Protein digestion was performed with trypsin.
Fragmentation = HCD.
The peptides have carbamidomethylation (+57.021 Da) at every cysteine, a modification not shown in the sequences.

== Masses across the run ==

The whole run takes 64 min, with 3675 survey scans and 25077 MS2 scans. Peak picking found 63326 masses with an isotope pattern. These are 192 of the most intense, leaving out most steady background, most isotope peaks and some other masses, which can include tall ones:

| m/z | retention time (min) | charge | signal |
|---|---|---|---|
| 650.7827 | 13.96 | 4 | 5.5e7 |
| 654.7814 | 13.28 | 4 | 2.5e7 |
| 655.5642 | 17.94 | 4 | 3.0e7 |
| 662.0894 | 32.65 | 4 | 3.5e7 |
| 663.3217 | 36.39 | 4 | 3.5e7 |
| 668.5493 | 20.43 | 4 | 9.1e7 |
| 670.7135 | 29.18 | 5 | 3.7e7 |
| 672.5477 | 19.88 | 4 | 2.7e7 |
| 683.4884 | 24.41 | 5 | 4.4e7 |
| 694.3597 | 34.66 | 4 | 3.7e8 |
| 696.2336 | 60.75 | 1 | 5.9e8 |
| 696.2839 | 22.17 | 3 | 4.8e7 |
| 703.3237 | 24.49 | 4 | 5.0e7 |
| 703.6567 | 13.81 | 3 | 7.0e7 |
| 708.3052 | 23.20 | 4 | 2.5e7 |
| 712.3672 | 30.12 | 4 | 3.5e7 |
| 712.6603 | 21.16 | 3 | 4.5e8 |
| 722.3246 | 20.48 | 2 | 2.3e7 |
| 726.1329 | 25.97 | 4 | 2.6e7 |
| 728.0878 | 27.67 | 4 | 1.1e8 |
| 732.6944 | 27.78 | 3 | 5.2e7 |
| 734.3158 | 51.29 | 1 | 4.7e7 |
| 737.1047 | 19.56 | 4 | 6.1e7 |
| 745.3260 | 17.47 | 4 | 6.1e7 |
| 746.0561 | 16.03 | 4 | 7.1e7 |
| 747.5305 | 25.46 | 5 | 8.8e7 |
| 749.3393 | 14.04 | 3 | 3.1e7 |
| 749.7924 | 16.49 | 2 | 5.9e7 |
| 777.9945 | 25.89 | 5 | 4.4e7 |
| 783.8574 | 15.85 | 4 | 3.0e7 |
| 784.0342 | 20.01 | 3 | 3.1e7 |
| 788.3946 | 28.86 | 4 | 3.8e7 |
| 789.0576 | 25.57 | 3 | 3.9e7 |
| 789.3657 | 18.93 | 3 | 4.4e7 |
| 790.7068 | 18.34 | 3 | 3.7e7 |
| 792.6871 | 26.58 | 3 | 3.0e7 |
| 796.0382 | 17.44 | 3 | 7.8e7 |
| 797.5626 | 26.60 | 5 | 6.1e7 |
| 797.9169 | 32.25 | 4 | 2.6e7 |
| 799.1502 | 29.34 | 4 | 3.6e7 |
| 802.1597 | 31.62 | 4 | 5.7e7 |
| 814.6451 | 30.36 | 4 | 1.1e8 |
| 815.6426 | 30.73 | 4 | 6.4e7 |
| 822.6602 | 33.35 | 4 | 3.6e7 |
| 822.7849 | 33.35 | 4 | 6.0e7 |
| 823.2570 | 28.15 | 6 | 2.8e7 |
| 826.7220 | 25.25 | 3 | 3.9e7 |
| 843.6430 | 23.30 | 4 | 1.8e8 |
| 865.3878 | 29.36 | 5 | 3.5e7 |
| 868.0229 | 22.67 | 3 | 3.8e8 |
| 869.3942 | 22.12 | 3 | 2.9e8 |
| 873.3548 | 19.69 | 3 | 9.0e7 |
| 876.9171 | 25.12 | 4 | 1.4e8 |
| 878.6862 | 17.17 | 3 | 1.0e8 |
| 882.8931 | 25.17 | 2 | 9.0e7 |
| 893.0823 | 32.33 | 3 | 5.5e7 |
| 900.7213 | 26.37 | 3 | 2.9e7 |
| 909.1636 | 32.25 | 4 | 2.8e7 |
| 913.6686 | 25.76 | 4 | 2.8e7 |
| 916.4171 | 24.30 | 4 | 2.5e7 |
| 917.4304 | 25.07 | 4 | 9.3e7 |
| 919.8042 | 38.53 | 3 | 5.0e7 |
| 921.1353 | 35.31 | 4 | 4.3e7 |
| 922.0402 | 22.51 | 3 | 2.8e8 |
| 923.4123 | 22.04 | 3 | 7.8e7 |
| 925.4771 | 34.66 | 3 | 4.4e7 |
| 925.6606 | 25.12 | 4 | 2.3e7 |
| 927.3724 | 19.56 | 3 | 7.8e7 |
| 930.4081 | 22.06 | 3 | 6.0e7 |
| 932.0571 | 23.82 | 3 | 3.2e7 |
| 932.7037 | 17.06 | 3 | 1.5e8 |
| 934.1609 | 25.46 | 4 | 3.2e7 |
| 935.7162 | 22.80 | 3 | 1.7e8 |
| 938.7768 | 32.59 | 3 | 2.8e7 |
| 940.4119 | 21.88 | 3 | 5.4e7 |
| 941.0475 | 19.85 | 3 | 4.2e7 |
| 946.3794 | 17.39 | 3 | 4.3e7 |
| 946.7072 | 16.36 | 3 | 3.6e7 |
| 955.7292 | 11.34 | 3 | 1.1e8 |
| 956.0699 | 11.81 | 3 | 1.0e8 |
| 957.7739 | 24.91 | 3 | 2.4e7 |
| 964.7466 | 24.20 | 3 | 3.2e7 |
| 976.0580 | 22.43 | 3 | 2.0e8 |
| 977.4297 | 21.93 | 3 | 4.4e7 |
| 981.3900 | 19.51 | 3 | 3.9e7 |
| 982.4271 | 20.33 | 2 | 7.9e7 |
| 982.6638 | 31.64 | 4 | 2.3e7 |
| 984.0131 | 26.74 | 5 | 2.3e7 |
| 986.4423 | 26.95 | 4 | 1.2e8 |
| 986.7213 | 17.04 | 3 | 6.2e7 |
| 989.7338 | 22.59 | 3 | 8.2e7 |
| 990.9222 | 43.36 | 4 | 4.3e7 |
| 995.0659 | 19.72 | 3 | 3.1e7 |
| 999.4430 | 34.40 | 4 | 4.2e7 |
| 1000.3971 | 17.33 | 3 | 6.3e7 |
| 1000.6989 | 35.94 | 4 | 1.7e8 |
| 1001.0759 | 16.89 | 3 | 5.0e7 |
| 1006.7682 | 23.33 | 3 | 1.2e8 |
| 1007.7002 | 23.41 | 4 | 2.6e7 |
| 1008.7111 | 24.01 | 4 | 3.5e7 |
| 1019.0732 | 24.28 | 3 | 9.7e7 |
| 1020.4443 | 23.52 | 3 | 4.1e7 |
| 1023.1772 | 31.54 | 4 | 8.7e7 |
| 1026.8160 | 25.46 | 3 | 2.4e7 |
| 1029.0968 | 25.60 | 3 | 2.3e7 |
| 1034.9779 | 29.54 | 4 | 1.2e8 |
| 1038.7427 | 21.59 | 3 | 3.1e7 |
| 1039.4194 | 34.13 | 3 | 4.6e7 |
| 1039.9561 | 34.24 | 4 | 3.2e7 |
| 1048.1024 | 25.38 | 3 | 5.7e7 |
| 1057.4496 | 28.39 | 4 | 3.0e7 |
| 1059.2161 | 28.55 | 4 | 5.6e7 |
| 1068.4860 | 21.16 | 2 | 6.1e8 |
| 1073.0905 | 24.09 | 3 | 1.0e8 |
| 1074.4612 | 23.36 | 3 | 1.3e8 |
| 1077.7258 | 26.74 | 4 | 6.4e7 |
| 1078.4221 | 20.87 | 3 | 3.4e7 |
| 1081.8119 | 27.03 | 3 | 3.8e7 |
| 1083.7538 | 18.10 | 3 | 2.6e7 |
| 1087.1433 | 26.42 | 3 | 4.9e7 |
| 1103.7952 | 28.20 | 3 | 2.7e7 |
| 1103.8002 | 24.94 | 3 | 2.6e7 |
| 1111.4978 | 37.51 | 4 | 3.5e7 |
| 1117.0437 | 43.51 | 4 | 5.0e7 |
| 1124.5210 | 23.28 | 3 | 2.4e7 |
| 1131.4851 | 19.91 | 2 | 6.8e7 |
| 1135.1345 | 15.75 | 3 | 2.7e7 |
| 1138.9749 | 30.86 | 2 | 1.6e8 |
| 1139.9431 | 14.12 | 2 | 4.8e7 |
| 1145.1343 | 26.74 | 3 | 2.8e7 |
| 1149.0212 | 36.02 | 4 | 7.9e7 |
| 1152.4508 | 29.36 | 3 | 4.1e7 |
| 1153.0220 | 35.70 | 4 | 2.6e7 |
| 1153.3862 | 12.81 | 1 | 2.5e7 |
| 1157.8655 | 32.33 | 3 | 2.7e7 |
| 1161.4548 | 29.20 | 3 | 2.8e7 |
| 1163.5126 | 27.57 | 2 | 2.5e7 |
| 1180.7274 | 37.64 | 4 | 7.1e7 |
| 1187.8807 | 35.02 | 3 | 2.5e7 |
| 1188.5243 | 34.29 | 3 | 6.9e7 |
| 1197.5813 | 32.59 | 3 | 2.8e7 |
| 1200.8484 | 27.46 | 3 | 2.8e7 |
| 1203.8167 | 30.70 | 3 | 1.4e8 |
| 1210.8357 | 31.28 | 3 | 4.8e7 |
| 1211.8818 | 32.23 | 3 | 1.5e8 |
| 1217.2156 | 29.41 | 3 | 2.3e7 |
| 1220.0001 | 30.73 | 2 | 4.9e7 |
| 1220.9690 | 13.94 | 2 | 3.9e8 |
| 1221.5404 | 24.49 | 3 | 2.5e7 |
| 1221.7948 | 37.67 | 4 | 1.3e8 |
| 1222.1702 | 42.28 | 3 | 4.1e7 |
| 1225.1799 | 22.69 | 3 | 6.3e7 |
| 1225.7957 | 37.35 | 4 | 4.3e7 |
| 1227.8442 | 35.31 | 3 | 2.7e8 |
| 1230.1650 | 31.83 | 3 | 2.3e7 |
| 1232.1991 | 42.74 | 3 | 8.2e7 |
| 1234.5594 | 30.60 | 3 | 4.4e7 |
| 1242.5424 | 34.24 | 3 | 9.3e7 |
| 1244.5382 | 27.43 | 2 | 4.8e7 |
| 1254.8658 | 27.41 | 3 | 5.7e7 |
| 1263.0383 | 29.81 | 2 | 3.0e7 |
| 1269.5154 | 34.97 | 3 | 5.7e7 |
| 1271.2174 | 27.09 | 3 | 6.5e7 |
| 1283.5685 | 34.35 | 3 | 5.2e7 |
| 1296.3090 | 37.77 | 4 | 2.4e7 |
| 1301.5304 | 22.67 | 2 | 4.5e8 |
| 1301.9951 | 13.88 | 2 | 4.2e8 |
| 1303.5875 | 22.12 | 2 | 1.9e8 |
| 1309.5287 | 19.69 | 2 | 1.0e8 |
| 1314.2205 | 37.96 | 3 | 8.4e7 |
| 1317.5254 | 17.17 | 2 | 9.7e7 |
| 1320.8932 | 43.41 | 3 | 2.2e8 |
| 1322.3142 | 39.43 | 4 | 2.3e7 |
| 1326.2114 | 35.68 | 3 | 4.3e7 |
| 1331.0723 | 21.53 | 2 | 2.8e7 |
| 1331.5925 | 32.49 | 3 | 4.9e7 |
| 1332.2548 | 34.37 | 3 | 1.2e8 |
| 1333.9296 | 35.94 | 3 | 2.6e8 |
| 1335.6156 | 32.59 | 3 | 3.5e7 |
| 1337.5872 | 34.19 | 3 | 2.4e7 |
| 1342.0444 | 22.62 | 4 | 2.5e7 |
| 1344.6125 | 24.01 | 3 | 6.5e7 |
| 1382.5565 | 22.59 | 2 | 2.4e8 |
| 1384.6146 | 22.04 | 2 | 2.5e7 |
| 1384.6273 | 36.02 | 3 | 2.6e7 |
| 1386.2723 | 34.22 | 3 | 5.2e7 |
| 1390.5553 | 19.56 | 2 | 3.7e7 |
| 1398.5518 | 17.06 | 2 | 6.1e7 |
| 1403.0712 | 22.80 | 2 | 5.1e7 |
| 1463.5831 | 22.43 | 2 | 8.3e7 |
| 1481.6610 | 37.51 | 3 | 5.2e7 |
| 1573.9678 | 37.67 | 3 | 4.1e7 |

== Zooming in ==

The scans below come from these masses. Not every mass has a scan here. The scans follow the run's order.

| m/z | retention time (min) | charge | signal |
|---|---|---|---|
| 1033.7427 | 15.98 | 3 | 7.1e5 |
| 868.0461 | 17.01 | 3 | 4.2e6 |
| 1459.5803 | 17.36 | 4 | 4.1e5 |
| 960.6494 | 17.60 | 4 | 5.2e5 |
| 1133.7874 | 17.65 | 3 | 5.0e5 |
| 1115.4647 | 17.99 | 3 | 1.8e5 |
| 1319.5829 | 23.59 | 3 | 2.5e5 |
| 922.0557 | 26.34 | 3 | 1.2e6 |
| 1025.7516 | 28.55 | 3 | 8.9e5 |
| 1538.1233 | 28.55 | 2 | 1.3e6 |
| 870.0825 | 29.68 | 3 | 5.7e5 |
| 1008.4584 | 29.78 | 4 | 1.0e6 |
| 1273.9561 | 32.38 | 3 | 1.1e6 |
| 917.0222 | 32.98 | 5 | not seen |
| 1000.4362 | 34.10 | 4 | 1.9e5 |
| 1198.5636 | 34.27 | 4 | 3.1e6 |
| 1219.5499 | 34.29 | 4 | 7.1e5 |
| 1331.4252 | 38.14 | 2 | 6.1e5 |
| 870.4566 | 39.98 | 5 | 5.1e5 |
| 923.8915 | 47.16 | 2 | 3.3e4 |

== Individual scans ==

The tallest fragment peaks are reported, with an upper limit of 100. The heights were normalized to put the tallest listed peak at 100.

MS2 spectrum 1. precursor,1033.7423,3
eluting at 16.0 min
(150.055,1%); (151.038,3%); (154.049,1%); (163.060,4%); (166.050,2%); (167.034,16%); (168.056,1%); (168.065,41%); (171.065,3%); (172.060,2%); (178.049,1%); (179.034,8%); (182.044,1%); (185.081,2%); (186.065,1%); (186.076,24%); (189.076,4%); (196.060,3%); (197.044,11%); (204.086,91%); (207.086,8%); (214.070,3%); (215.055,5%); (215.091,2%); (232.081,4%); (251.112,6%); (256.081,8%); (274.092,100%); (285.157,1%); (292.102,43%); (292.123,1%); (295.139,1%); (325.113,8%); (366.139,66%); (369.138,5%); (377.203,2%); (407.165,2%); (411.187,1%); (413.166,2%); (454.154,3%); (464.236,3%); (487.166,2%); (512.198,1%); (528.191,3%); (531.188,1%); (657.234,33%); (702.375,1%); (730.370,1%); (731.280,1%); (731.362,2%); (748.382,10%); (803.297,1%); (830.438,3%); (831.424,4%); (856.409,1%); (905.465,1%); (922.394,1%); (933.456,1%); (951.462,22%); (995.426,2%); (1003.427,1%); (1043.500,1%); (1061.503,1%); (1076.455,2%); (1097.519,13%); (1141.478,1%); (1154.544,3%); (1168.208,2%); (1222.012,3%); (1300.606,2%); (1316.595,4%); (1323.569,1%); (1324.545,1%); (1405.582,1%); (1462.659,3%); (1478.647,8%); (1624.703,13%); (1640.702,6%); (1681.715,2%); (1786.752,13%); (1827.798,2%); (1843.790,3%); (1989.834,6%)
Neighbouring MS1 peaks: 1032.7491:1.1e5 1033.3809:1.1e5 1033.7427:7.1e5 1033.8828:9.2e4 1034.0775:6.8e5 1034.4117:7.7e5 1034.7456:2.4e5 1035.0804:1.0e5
What each peak is: -
Interpretation: no confident match

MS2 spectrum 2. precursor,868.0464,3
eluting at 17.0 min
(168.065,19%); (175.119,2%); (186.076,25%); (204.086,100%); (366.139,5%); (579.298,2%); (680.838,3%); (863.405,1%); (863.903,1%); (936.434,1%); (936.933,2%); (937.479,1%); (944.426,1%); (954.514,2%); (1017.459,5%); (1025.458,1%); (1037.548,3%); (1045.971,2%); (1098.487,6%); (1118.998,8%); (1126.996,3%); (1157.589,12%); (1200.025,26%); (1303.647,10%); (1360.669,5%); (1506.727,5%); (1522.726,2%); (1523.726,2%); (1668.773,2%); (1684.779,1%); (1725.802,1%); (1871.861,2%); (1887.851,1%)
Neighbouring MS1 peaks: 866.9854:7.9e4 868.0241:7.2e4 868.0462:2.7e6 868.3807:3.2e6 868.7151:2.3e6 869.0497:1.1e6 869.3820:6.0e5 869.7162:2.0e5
What each peak is: -
Interpretation: no reliable match

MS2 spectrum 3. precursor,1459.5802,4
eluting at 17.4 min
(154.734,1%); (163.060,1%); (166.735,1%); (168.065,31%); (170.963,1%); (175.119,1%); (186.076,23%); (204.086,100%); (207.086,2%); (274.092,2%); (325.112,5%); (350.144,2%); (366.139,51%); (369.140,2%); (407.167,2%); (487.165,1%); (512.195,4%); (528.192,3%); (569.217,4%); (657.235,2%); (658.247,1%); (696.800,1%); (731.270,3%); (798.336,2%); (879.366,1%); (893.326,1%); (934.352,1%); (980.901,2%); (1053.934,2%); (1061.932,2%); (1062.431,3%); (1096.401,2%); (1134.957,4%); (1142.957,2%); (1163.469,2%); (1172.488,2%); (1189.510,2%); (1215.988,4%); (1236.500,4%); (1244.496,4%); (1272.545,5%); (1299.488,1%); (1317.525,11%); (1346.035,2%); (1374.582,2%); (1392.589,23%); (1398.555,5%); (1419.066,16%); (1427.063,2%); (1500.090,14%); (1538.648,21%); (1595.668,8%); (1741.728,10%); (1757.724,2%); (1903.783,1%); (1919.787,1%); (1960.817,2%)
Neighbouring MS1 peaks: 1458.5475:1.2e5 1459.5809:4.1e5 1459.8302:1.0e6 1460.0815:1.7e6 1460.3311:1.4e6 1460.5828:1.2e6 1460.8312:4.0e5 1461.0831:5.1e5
What each peak is: -
Interpretation: no confident match

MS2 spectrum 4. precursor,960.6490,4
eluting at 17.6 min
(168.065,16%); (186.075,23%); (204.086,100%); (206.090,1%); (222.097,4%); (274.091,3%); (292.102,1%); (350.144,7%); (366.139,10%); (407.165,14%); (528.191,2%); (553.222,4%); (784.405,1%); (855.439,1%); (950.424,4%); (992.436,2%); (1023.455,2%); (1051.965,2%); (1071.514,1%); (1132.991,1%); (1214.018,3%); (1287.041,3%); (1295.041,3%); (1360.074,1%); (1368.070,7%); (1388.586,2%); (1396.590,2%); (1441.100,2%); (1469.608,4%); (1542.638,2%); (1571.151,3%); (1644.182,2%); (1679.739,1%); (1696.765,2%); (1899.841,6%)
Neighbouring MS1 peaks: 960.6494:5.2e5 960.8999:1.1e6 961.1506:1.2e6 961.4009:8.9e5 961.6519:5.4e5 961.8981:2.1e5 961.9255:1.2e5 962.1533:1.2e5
What each peak is: -
Interpretation: unidentified

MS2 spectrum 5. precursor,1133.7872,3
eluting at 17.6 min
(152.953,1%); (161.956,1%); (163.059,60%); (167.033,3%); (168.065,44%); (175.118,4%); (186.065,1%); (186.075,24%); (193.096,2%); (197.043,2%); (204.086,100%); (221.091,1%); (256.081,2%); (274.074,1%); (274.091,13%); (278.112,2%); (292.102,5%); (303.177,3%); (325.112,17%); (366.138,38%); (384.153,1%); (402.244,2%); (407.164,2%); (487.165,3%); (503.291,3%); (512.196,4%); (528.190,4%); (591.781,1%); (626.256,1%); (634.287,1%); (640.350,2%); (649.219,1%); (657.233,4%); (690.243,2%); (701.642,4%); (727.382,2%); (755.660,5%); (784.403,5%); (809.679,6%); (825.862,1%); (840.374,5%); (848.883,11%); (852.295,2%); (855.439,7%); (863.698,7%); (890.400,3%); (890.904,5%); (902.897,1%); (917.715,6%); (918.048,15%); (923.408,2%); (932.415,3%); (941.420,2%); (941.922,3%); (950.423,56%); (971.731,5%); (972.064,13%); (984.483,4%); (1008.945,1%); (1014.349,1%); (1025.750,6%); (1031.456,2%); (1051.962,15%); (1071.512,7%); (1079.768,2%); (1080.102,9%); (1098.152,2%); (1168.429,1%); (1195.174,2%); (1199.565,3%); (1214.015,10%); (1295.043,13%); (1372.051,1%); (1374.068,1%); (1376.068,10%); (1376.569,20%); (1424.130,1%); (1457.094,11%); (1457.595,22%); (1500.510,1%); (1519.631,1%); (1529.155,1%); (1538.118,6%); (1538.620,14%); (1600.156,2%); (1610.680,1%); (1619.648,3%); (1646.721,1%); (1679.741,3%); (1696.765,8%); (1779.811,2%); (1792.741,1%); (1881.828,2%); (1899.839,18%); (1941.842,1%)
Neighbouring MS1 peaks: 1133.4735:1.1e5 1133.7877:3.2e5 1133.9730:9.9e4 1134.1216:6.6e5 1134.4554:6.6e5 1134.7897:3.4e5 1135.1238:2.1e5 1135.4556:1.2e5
What each peak is: y1 +R = 175.118; y2 +Q = 303.177; y8 = 855.439; y9 +E = 984.483; y10 +S = 1071.512; y11 +Q = 1199.565; b2 +GY = 221.091; b3 +Y = 384.153; b5 +NQ = 626.256; y11-NH3++ = 591.781; a2 = 193.096; ox HexNAc-2H2O = 168.065; ox HexNAc-H2O = 186.075; ox HexNAc = 204.086; ox HexHexNAc = 366.138; ox Hex2HexNAc = 528.190; Y2+++ = 701.642; Y3+++ = 755.660; Y4+++ = 809.679; Y0++ = 848.883; Y5+++ = 863.698; Y1++ = 950.423; Y2++ = 1051.962; Y4++ = 1214.015; Y5++ = 1295.043; Y0 = 1696.765; Y1 = 1899.839; int YN = 278.112
Interpretation: GYYNQSEGGSHTIQR carrying about 1703 Da of N-glycan of unsettled composition
Confidence: 90%

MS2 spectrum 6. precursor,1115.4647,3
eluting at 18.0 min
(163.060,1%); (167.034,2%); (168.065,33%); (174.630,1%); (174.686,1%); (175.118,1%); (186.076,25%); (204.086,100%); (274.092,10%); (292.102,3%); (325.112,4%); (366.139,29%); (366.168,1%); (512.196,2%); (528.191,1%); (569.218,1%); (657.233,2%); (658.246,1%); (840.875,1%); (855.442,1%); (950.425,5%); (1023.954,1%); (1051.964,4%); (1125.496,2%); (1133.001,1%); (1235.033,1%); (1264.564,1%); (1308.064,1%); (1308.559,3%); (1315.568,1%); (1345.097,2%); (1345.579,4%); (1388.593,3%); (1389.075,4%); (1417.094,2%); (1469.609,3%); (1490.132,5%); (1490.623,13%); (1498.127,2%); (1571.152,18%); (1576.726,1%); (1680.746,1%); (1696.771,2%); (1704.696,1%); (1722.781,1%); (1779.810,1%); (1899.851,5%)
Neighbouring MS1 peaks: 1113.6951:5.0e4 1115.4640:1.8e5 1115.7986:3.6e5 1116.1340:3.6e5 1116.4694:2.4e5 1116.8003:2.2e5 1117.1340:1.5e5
What each peak is: -
Interpretation: none found

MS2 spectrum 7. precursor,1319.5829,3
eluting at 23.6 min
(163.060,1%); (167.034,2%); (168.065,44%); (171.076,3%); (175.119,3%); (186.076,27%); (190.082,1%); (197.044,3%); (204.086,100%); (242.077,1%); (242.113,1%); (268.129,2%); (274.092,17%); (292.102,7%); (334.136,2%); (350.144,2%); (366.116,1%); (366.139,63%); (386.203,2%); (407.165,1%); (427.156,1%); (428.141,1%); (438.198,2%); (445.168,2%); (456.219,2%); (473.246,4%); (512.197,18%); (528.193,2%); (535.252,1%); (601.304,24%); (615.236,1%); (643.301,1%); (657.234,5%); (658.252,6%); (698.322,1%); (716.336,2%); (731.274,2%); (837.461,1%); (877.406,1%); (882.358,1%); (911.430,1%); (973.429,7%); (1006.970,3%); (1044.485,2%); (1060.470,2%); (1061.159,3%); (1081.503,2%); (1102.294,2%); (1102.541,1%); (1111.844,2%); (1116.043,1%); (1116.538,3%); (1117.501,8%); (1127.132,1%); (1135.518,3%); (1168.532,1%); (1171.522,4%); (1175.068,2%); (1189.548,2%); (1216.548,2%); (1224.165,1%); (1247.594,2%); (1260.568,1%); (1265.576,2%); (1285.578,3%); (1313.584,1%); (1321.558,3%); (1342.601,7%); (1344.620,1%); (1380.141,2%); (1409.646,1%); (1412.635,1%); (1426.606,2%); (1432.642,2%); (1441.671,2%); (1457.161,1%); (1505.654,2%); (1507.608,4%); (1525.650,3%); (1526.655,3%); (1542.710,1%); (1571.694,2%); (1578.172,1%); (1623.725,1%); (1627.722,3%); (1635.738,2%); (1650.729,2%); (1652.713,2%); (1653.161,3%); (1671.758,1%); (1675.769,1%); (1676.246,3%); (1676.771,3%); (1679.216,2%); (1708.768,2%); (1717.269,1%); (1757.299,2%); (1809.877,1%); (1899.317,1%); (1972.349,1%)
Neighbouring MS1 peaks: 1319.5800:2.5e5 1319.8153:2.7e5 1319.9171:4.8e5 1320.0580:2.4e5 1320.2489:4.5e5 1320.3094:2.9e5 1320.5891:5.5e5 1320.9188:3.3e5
What each peak is: -
Interpretation: no confident match

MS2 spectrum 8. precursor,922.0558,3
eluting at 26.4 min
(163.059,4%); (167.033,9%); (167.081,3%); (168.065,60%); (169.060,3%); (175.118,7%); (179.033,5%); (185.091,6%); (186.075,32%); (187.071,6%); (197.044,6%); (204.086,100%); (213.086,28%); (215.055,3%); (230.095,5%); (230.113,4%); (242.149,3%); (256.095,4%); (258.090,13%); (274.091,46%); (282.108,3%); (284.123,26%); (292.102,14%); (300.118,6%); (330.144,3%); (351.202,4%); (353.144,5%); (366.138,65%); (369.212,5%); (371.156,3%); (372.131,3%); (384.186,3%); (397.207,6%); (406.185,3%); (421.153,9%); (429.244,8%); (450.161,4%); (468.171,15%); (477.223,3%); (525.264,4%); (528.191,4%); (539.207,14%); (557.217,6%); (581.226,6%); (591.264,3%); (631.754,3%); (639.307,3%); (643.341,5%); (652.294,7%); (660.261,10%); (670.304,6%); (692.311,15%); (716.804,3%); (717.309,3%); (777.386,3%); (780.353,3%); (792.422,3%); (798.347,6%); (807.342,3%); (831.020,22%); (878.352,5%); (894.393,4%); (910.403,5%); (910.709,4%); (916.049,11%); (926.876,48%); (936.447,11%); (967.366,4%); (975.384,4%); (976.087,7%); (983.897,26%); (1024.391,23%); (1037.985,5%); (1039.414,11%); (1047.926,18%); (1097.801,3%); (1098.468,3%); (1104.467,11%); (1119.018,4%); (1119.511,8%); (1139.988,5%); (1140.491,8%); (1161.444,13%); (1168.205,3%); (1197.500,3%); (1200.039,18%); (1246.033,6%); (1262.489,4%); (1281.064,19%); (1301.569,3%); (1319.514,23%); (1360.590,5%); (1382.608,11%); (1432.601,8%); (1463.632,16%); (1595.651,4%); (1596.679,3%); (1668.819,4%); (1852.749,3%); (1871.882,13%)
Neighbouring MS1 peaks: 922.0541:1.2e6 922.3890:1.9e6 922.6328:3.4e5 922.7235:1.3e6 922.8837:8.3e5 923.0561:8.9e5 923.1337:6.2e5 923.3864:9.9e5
What each peak is: y5 = 477.223; y6 +N = 591.264; b11++ = 652.294; b12 +G = 1360.590; y5-H2O++ = 230.113; ox HexNAc-2H2O = 168.065; ox HexNAc-H2O = 186.075; ox HexNAc = 204.086; ox HexHexNAc = 366.138; ox Hex2HexNAc = 528.191; Y3+++ = 692.311; Y5++ = 1200.039
Interpretation: QNWSRPFNGSEGK, glycosylated (about 1257 Da of glycan, composition uncertain)
Confidence: 90%

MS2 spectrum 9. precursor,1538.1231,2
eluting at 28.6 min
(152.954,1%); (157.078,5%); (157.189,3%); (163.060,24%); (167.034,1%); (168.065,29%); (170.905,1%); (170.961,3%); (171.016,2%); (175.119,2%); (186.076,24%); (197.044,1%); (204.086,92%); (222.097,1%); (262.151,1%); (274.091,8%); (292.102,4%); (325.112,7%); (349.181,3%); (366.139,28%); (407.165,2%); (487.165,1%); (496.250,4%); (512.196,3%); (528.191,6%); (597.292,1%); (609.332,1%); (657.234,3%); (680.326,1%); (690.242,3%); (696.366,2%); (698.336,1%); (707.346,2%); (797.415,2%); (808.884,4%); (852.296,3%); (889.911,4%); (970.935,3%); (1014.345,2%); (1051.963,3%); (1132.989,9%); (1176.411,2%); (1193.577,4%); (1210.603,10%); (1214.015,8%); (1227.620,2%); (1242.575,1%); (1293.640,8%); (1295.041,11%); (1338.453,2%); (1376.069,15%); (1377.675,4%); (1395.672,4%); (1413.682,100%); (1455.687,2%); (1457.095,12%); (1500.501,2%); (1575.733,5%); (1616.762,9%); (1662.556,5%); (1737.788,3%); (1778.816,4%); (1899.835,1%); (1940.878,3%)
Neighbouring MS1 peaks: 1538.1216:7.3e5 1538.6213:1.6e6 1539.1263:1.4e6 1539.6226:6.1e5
What each peak is: y1 +R = 175.119; y2 +S = 262.151; y3 +S = 349.181; y4 +F = 496.250; y5 +L = 609.332; y7 +ST = 797.415; b7-NH3 = 698.336; ox HexNAc-2H2O = 168.065; ox HexNAc-H2O = 186.076; ox HexNAc = 204.086; ox HexHexNAc = 366.139; ox Hex2HexNAc = 528.191; Y1++ = 707.346; Y2++ = 808.884; Y3++ = 889.911; Y4++ = 970.935; Y5++ = 1051.963; Y0 = 1210.603; Y1 = 1413.682; Y2 = 1616.762; Y3 = 1778.816; Y4 = 1940.878
Interpretation: GELNSTLFSSR with an N-glycan of about 1865 Da, composition not settled
Confidence: 90%

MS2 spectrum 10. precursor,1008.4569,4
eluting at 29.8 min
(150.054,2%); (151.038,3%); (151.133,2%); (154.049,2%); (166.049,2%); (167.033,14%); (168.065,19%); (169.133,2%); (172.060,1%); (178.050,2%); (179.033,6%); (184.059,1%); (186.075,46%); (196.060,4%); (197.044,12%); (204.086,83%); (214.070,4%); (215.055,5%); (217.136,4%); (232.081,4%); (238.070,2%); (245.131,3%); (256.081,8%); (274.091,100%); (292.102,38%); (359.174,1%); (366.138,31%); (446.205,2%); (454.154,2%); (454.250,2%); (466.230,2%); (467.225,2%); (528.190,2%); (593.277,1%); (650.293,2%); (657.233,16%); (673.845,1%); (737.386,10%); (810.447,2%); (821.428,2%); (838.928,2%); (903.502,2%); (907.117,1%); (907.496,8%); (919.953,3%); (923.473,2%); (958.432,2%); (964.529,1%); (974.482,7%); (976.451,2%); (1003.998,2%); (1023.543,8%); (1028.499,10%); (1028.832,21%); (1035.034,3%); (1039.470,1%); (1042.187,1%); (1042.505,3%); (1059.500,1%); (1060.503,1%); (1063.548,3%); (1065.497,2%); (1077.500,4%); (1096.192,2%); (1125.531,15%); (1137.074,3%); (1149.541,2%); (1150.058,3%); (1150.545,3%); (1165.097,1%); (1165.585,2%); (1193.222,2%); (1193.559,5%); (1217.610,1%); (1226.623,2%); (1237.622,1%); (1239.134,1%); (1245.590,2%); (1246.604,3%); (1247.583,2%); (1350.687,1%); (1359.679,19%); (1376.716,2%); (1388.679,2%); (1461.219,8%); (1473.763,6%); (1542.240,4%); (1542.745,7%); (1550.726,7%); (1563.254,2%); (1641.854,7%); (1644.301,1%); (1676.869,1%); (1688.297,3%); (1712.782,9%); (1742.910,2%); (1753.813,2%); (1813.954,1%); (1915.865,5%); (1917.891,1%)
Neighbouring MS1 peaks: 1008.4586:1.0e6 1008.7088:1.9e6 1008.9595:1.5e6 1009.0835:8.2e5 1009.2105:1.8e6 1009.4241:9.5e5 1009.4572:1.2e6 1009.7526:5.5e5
What each peak is: -
Interpretation: unknown

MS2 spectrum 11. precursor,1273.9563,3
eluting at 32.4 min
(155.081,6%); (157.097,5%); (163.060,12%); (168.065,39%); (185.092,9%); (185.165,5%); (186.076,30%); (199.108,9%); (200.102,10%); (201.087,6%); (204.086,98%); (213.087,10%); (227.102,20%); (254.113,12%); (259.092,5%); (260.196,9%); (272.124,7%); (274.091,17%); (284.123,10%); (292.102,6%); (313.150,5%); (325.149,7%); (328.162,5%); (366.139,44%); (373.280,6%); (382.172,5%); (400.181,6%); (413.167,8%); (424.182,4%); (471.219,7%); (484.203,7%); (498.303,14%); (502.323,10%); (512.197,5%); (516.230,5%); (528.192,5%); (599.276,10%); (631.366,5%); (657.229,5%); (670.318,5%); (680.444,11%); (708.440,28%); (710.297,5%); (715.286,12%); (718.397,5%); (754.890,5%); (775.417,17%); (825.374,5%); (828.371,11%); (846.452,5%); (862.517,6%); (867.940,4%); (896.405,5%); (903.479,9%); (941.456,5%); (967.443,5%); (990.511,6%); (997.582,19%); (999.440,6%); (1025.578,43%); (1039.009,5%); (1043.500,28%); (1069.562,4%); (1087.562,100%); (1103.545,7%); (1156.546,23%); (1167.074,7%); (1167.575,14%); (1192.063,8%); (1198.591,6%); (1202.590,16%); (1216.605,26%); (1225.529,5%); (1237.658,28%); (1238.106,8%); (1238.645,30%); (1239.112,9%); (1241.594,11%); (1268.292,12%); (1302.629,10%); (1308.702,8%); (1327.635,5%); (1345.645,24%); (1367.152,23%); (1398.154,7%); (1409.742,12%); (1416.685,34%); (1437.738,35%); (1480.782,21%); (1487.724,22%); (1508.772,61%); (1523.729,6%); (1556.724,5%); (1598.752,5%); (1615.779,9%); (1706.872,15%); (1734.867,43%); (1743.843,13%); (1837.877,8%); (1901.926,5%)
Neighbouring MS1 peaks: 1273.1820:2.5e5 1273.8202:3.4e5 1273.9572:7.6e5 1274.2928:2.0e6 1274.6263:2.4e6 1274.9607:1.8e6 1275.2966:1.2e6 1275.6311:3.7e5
What each peak is: y14 = 1615.779; y16 +GA = 1743.843; y18 +AS = 1901.926; y26++ = 1367.152; y29++ +GPS = 1487.724; b7 = 846.452; b8 +G = 903.479; b10 +PS = 1087.562; b20++ = 1039.009; y14-NH3 = 1598.752; b10-H2O = 1069.562; prec-NH3+++ = 1268.292
Interpretation: NRPDLLHGPSLGARS[+79.9663]PAVASGAMEADADPEELARLR
Confidence: 20%
Other possibilities: NRPDLLHGPSLGARSPAVAS[+79.9663]GAMEADADPEELARLR (prob. 5%)

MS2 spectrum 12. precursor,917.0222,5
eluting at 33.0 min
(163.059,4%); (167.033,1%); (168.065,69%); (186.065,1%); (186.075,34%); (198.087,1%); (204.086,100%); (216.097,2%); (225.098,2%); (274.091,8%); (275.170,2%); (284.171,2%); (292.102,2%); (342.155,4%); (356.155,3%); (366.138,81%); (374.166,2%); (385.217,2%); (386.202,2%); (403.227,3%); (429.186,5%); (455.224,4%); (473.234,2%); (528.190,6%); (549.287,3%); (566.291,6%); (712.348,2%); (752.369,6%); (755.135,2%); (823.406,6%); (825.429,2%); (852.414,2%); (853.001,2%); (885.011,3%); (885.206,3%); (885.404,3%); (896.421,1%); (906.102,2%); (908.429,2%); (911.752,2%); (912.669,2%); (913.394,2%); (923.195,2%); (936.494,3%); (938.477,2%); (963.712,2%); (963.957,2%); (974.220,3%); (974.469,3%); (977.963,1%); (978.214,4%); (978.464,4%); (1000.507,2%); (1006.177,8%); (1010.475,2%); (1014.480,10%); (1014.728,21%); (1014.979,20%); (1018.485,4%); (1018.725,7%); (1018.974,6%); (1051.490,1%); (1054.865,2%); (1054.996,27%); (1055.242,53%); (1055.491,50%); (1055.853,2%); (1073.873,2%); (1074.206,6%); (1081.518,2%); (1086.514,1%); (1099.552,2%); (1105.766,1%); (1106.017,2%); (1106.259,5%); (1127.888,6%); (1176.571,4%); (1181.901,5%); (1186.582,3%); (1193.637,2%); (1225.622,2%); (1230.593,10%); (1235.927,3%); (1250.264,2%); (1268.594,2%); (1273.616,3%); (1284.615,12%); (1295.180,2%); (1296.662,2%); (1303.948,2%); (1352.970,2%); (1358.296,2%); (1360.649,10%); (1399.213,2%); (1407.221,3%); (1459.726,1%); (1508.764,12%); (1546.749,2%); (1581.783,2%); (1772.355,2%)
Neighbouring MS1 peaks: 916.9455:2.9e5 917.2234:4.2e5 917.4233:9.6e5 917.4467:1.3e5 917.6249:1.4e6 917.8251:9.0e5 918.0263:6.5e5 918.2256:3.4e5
What each peak is: y2 +HK = 284.171; y4 +HQ = 549.287; y5 +Y = 712.348; y6 +L = 825.429; y10 = 1225.622; y11 +A = 1296.662; b3 +FGH = 342.155; b4 +S = 429.186; y13-NH3++ = 752.369; ox HexNAc-2H2O = 168.065; ox HexNAc-H2O = 186.075; ox HexNAc = 204.086; ox NeuAc-H2O = 274.091; ox NeuAc = 292.102; ox HexHexNAc = 366.138; ox Hex2HexNAc = 528.190; Y0^5 = 566.291; Y4+++ = 1186.582; int TGG-H2O = 198.087; int TGG = 216.097; int HS = 225.098; int NLTG = 386.202
Interpretation: FGHSPLIN[+1751.6242]LTGGLSHASDVVLYHQHK as its M+2 isotope
Confidence: 90%

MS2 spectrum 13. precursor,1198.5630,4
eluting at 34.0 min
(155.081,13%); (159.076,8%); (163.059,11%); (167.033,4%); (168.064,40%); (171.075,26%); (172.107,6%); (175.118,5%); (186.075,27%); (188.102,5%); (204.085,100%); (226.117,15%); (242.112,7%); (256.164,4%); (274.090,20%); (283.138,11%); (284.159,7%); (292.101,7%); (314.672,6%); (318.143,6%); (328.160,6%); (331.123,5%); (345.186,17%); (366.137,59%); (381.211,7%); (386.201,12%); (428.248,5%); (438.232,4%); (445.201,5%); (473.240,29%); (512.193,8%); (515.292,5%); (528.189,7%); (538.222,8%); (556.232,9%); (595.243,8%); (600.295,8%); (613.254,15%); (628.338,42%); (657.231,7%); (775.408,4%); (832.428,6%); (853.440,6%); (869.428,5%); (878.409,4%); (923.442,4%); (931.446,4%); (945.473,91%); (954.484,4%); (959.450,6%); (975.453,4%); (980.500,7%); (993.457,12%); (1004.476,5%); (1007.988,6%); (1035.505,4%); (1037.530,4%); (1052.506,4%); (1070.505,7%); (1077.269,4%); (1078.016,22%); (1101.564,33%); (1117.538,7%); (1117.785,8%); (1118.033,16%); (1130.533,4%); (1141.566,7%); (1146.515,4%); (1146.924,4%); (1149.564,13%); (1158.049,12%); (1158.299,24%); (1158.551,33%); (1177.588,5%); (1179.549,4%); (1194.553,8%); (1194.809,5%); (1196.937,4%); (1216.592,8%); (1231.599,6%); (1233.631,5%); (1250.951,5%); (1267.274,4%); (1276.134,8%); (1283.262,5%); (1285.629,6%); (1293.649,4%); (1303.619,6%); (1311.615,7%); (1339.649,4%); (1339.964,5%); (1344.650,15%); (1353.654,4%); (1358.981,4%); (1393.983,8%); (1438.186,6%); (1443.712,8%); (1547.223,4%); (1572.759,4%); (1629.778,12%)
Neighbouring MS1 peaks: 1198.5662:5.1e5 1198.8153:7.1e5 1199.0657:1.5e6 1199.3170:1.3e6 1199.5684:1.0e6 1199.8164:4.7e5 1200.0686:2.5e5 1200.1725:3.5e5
What each peak is: y1 +R = 175.118; y3++ +FE = 226.117; y7 = 945.473; y7++ = 473.240; y10 +DHF = 1344.650; y18++ = 1141.566; b11 = 1231.599; y15-H2O++ = 954.484
Interpretation: NMTEDVAQTLKFMYGSLDSAFCQVENTPRLDHFFSLFFER
Confidence: 60%

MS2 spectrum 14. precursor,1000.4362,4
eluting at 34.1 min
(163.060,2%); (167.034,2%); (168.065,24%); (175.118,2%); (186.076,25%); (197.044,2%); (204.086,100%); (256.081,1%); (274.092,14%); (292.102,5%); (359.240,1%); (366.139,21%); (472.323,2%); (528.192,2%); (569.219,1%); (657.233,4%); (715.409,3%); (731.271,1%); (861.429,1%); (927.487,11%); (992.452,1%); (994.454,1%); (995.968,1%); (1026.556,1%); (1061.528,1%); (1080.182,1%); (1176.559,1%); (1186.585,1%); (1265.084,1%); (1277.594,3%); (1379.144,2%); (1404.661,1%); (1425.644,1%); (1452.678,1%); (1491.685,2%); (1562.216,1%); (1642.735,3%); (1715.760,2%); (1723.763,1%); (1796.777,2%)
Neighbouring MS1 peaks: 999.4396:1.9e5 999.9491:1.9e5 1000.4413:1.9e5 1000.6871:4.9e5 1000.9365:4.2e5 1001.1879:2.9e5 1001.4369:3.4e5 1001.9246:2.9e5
What each peak is: -
Interpretation: unassigned

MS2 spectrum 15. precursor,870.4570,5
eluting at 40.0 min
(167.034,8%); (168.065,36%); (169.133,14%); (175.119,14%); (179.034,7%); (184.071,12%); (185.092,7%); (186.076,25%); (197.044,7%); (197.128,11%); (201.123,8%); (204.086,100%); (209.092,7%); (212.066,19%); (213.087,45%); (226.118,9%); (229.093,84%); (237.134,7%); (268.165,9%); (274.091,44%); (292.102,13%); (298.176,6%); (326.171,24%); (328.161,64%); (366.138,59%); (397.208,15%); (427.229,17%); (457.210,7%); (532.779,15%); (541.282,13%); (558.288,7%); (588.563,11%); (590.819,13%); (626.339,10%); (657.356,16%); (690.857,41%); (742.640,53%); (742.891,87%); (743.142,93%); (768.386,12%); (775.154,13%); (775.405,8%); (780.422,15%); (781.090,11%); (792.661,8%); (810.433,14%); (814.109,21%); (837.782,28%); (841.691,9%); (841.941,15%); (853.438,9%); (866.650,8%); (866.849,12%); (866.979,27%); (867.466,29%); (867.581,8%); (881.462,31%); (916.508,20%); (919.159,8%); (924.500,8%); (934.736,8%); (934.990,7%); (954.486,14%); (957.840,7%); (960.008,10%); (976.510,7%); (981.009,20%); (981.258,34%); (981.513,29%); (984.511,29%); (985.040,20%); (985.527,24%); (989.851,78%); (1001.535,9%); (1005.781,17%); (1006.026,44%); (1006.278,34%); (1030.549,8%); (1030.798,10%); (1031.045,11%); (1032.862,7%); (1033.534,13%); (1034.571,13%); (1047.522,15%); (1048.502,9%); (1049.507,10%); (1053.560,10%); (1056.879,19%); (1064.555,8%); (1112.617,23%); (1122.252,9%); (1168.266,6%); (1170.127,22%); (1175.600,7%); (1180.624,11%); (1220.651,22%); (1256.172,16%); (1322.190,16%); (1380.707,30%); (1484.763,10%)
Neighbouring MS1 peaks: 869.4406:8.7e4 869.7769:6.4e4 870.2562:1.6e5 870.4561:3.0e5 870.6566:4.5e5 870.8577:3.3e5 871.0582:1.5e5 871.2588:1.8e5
What each peak is: y1 +R = 175.119; y9 = 1064.555; y9++ = 532.779; y14++ = 810.433; y15++ +I = 866.979; y27++ = 1484.763; y29+++ +AE = 1056.879; y31+++ +PV = 1122.252; b2 +NN = 229.093; b3 +V = 328.161; b4 +V = 427.229; b9 = 984.511; b10++ +P = 541.282; b11 +V = 1180.624; b11++ = 590.819; b12++ +A = 626.339; b13 +E = 1380.707; b13++ = 690.857; y9-NH3 = 1047.522; y10-NH3 = 1175.600; b2-NH3 = 212.066; prec-H2O^5 = 866.849; int PVA = 268.165; int EPV = 326.171; int EPVA = 397.208
Interpretation: NNVVSVNKEPVAETDIMATNGVVYAINTVLQPPANRPQER
Confidence: 90%

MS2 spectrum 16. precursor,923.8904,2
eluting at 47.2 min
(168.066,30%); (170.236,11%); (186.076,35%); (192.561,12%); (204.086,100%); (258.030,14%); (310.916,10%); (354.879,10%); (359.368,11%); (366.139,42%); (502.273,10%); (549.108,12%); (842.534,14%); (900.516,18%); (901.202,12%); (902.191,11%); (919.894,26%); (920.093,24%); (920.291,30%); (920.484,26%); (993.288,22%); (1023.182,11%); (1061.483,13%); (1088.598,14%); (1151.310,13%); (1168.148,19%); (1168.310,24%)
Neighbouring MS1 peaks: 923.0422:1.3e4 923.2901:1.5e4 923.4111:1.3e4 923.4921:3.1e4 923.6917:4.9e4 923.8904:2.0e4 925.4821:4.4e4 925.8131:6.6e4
What each peak is: y3 +DTM = 366.139
Interpretation: VICQGFTGKQDCSDTM
Confidence: 45%

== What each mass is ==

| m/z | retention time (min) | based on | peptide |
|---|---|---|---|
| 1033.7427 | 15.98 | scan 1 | no label |
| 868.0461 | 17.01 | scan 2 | no label |
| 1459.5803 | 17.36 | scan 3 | no label |
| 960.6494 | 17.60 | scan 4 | no label |
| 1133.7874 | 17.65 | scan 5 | GYYNQSEGGSHTIQR plus an N-glycan near 1703 Da; its composition is open |
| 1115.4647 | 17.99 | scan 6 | no label |
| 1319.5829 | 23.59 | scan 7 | no label |
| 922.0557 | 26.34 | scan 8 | QNWSRPFNGSEGK, glycosylated (about 1257 Da of glycan, composition uncertain) |
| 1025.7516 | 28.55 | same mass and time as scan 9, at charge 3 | GELNSTLFSSR carrying about 1865 Da of N-glycan of unsettled composition |
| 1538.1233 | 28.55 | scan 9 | GELNSTLFSSR, glycosylated (about 1865 Da of glycan, composition uncertain) |
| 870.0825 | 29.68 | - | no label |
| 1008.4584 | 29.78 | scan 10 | no label |
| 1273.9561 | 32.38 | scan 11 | NRPDLLHGPSLGARS[+79.9663]PAVASGAMEADADPEELARLR (only a guess) |
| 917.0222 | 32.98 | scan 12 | FGHSPLIN[+1751.6242]LTGGLSHASDVVLYHQHK as its M+2 isotope |
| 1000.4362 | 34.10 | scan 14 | no label |
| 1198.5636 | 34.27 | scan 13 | NMTEDVAQTLKFMYGSLDSAFCQVENTPRLDHFFSLFFER (uncertain) |
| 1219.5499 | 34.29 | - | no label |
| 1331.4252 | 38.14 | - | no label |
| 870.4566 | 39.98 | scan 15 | NNVVSVNKEPVAETDIMATNGVVYAINTVLQPPANRPQER |
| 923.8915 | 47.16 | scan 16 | VICQGFTGKQDCSDTM (only a guess) |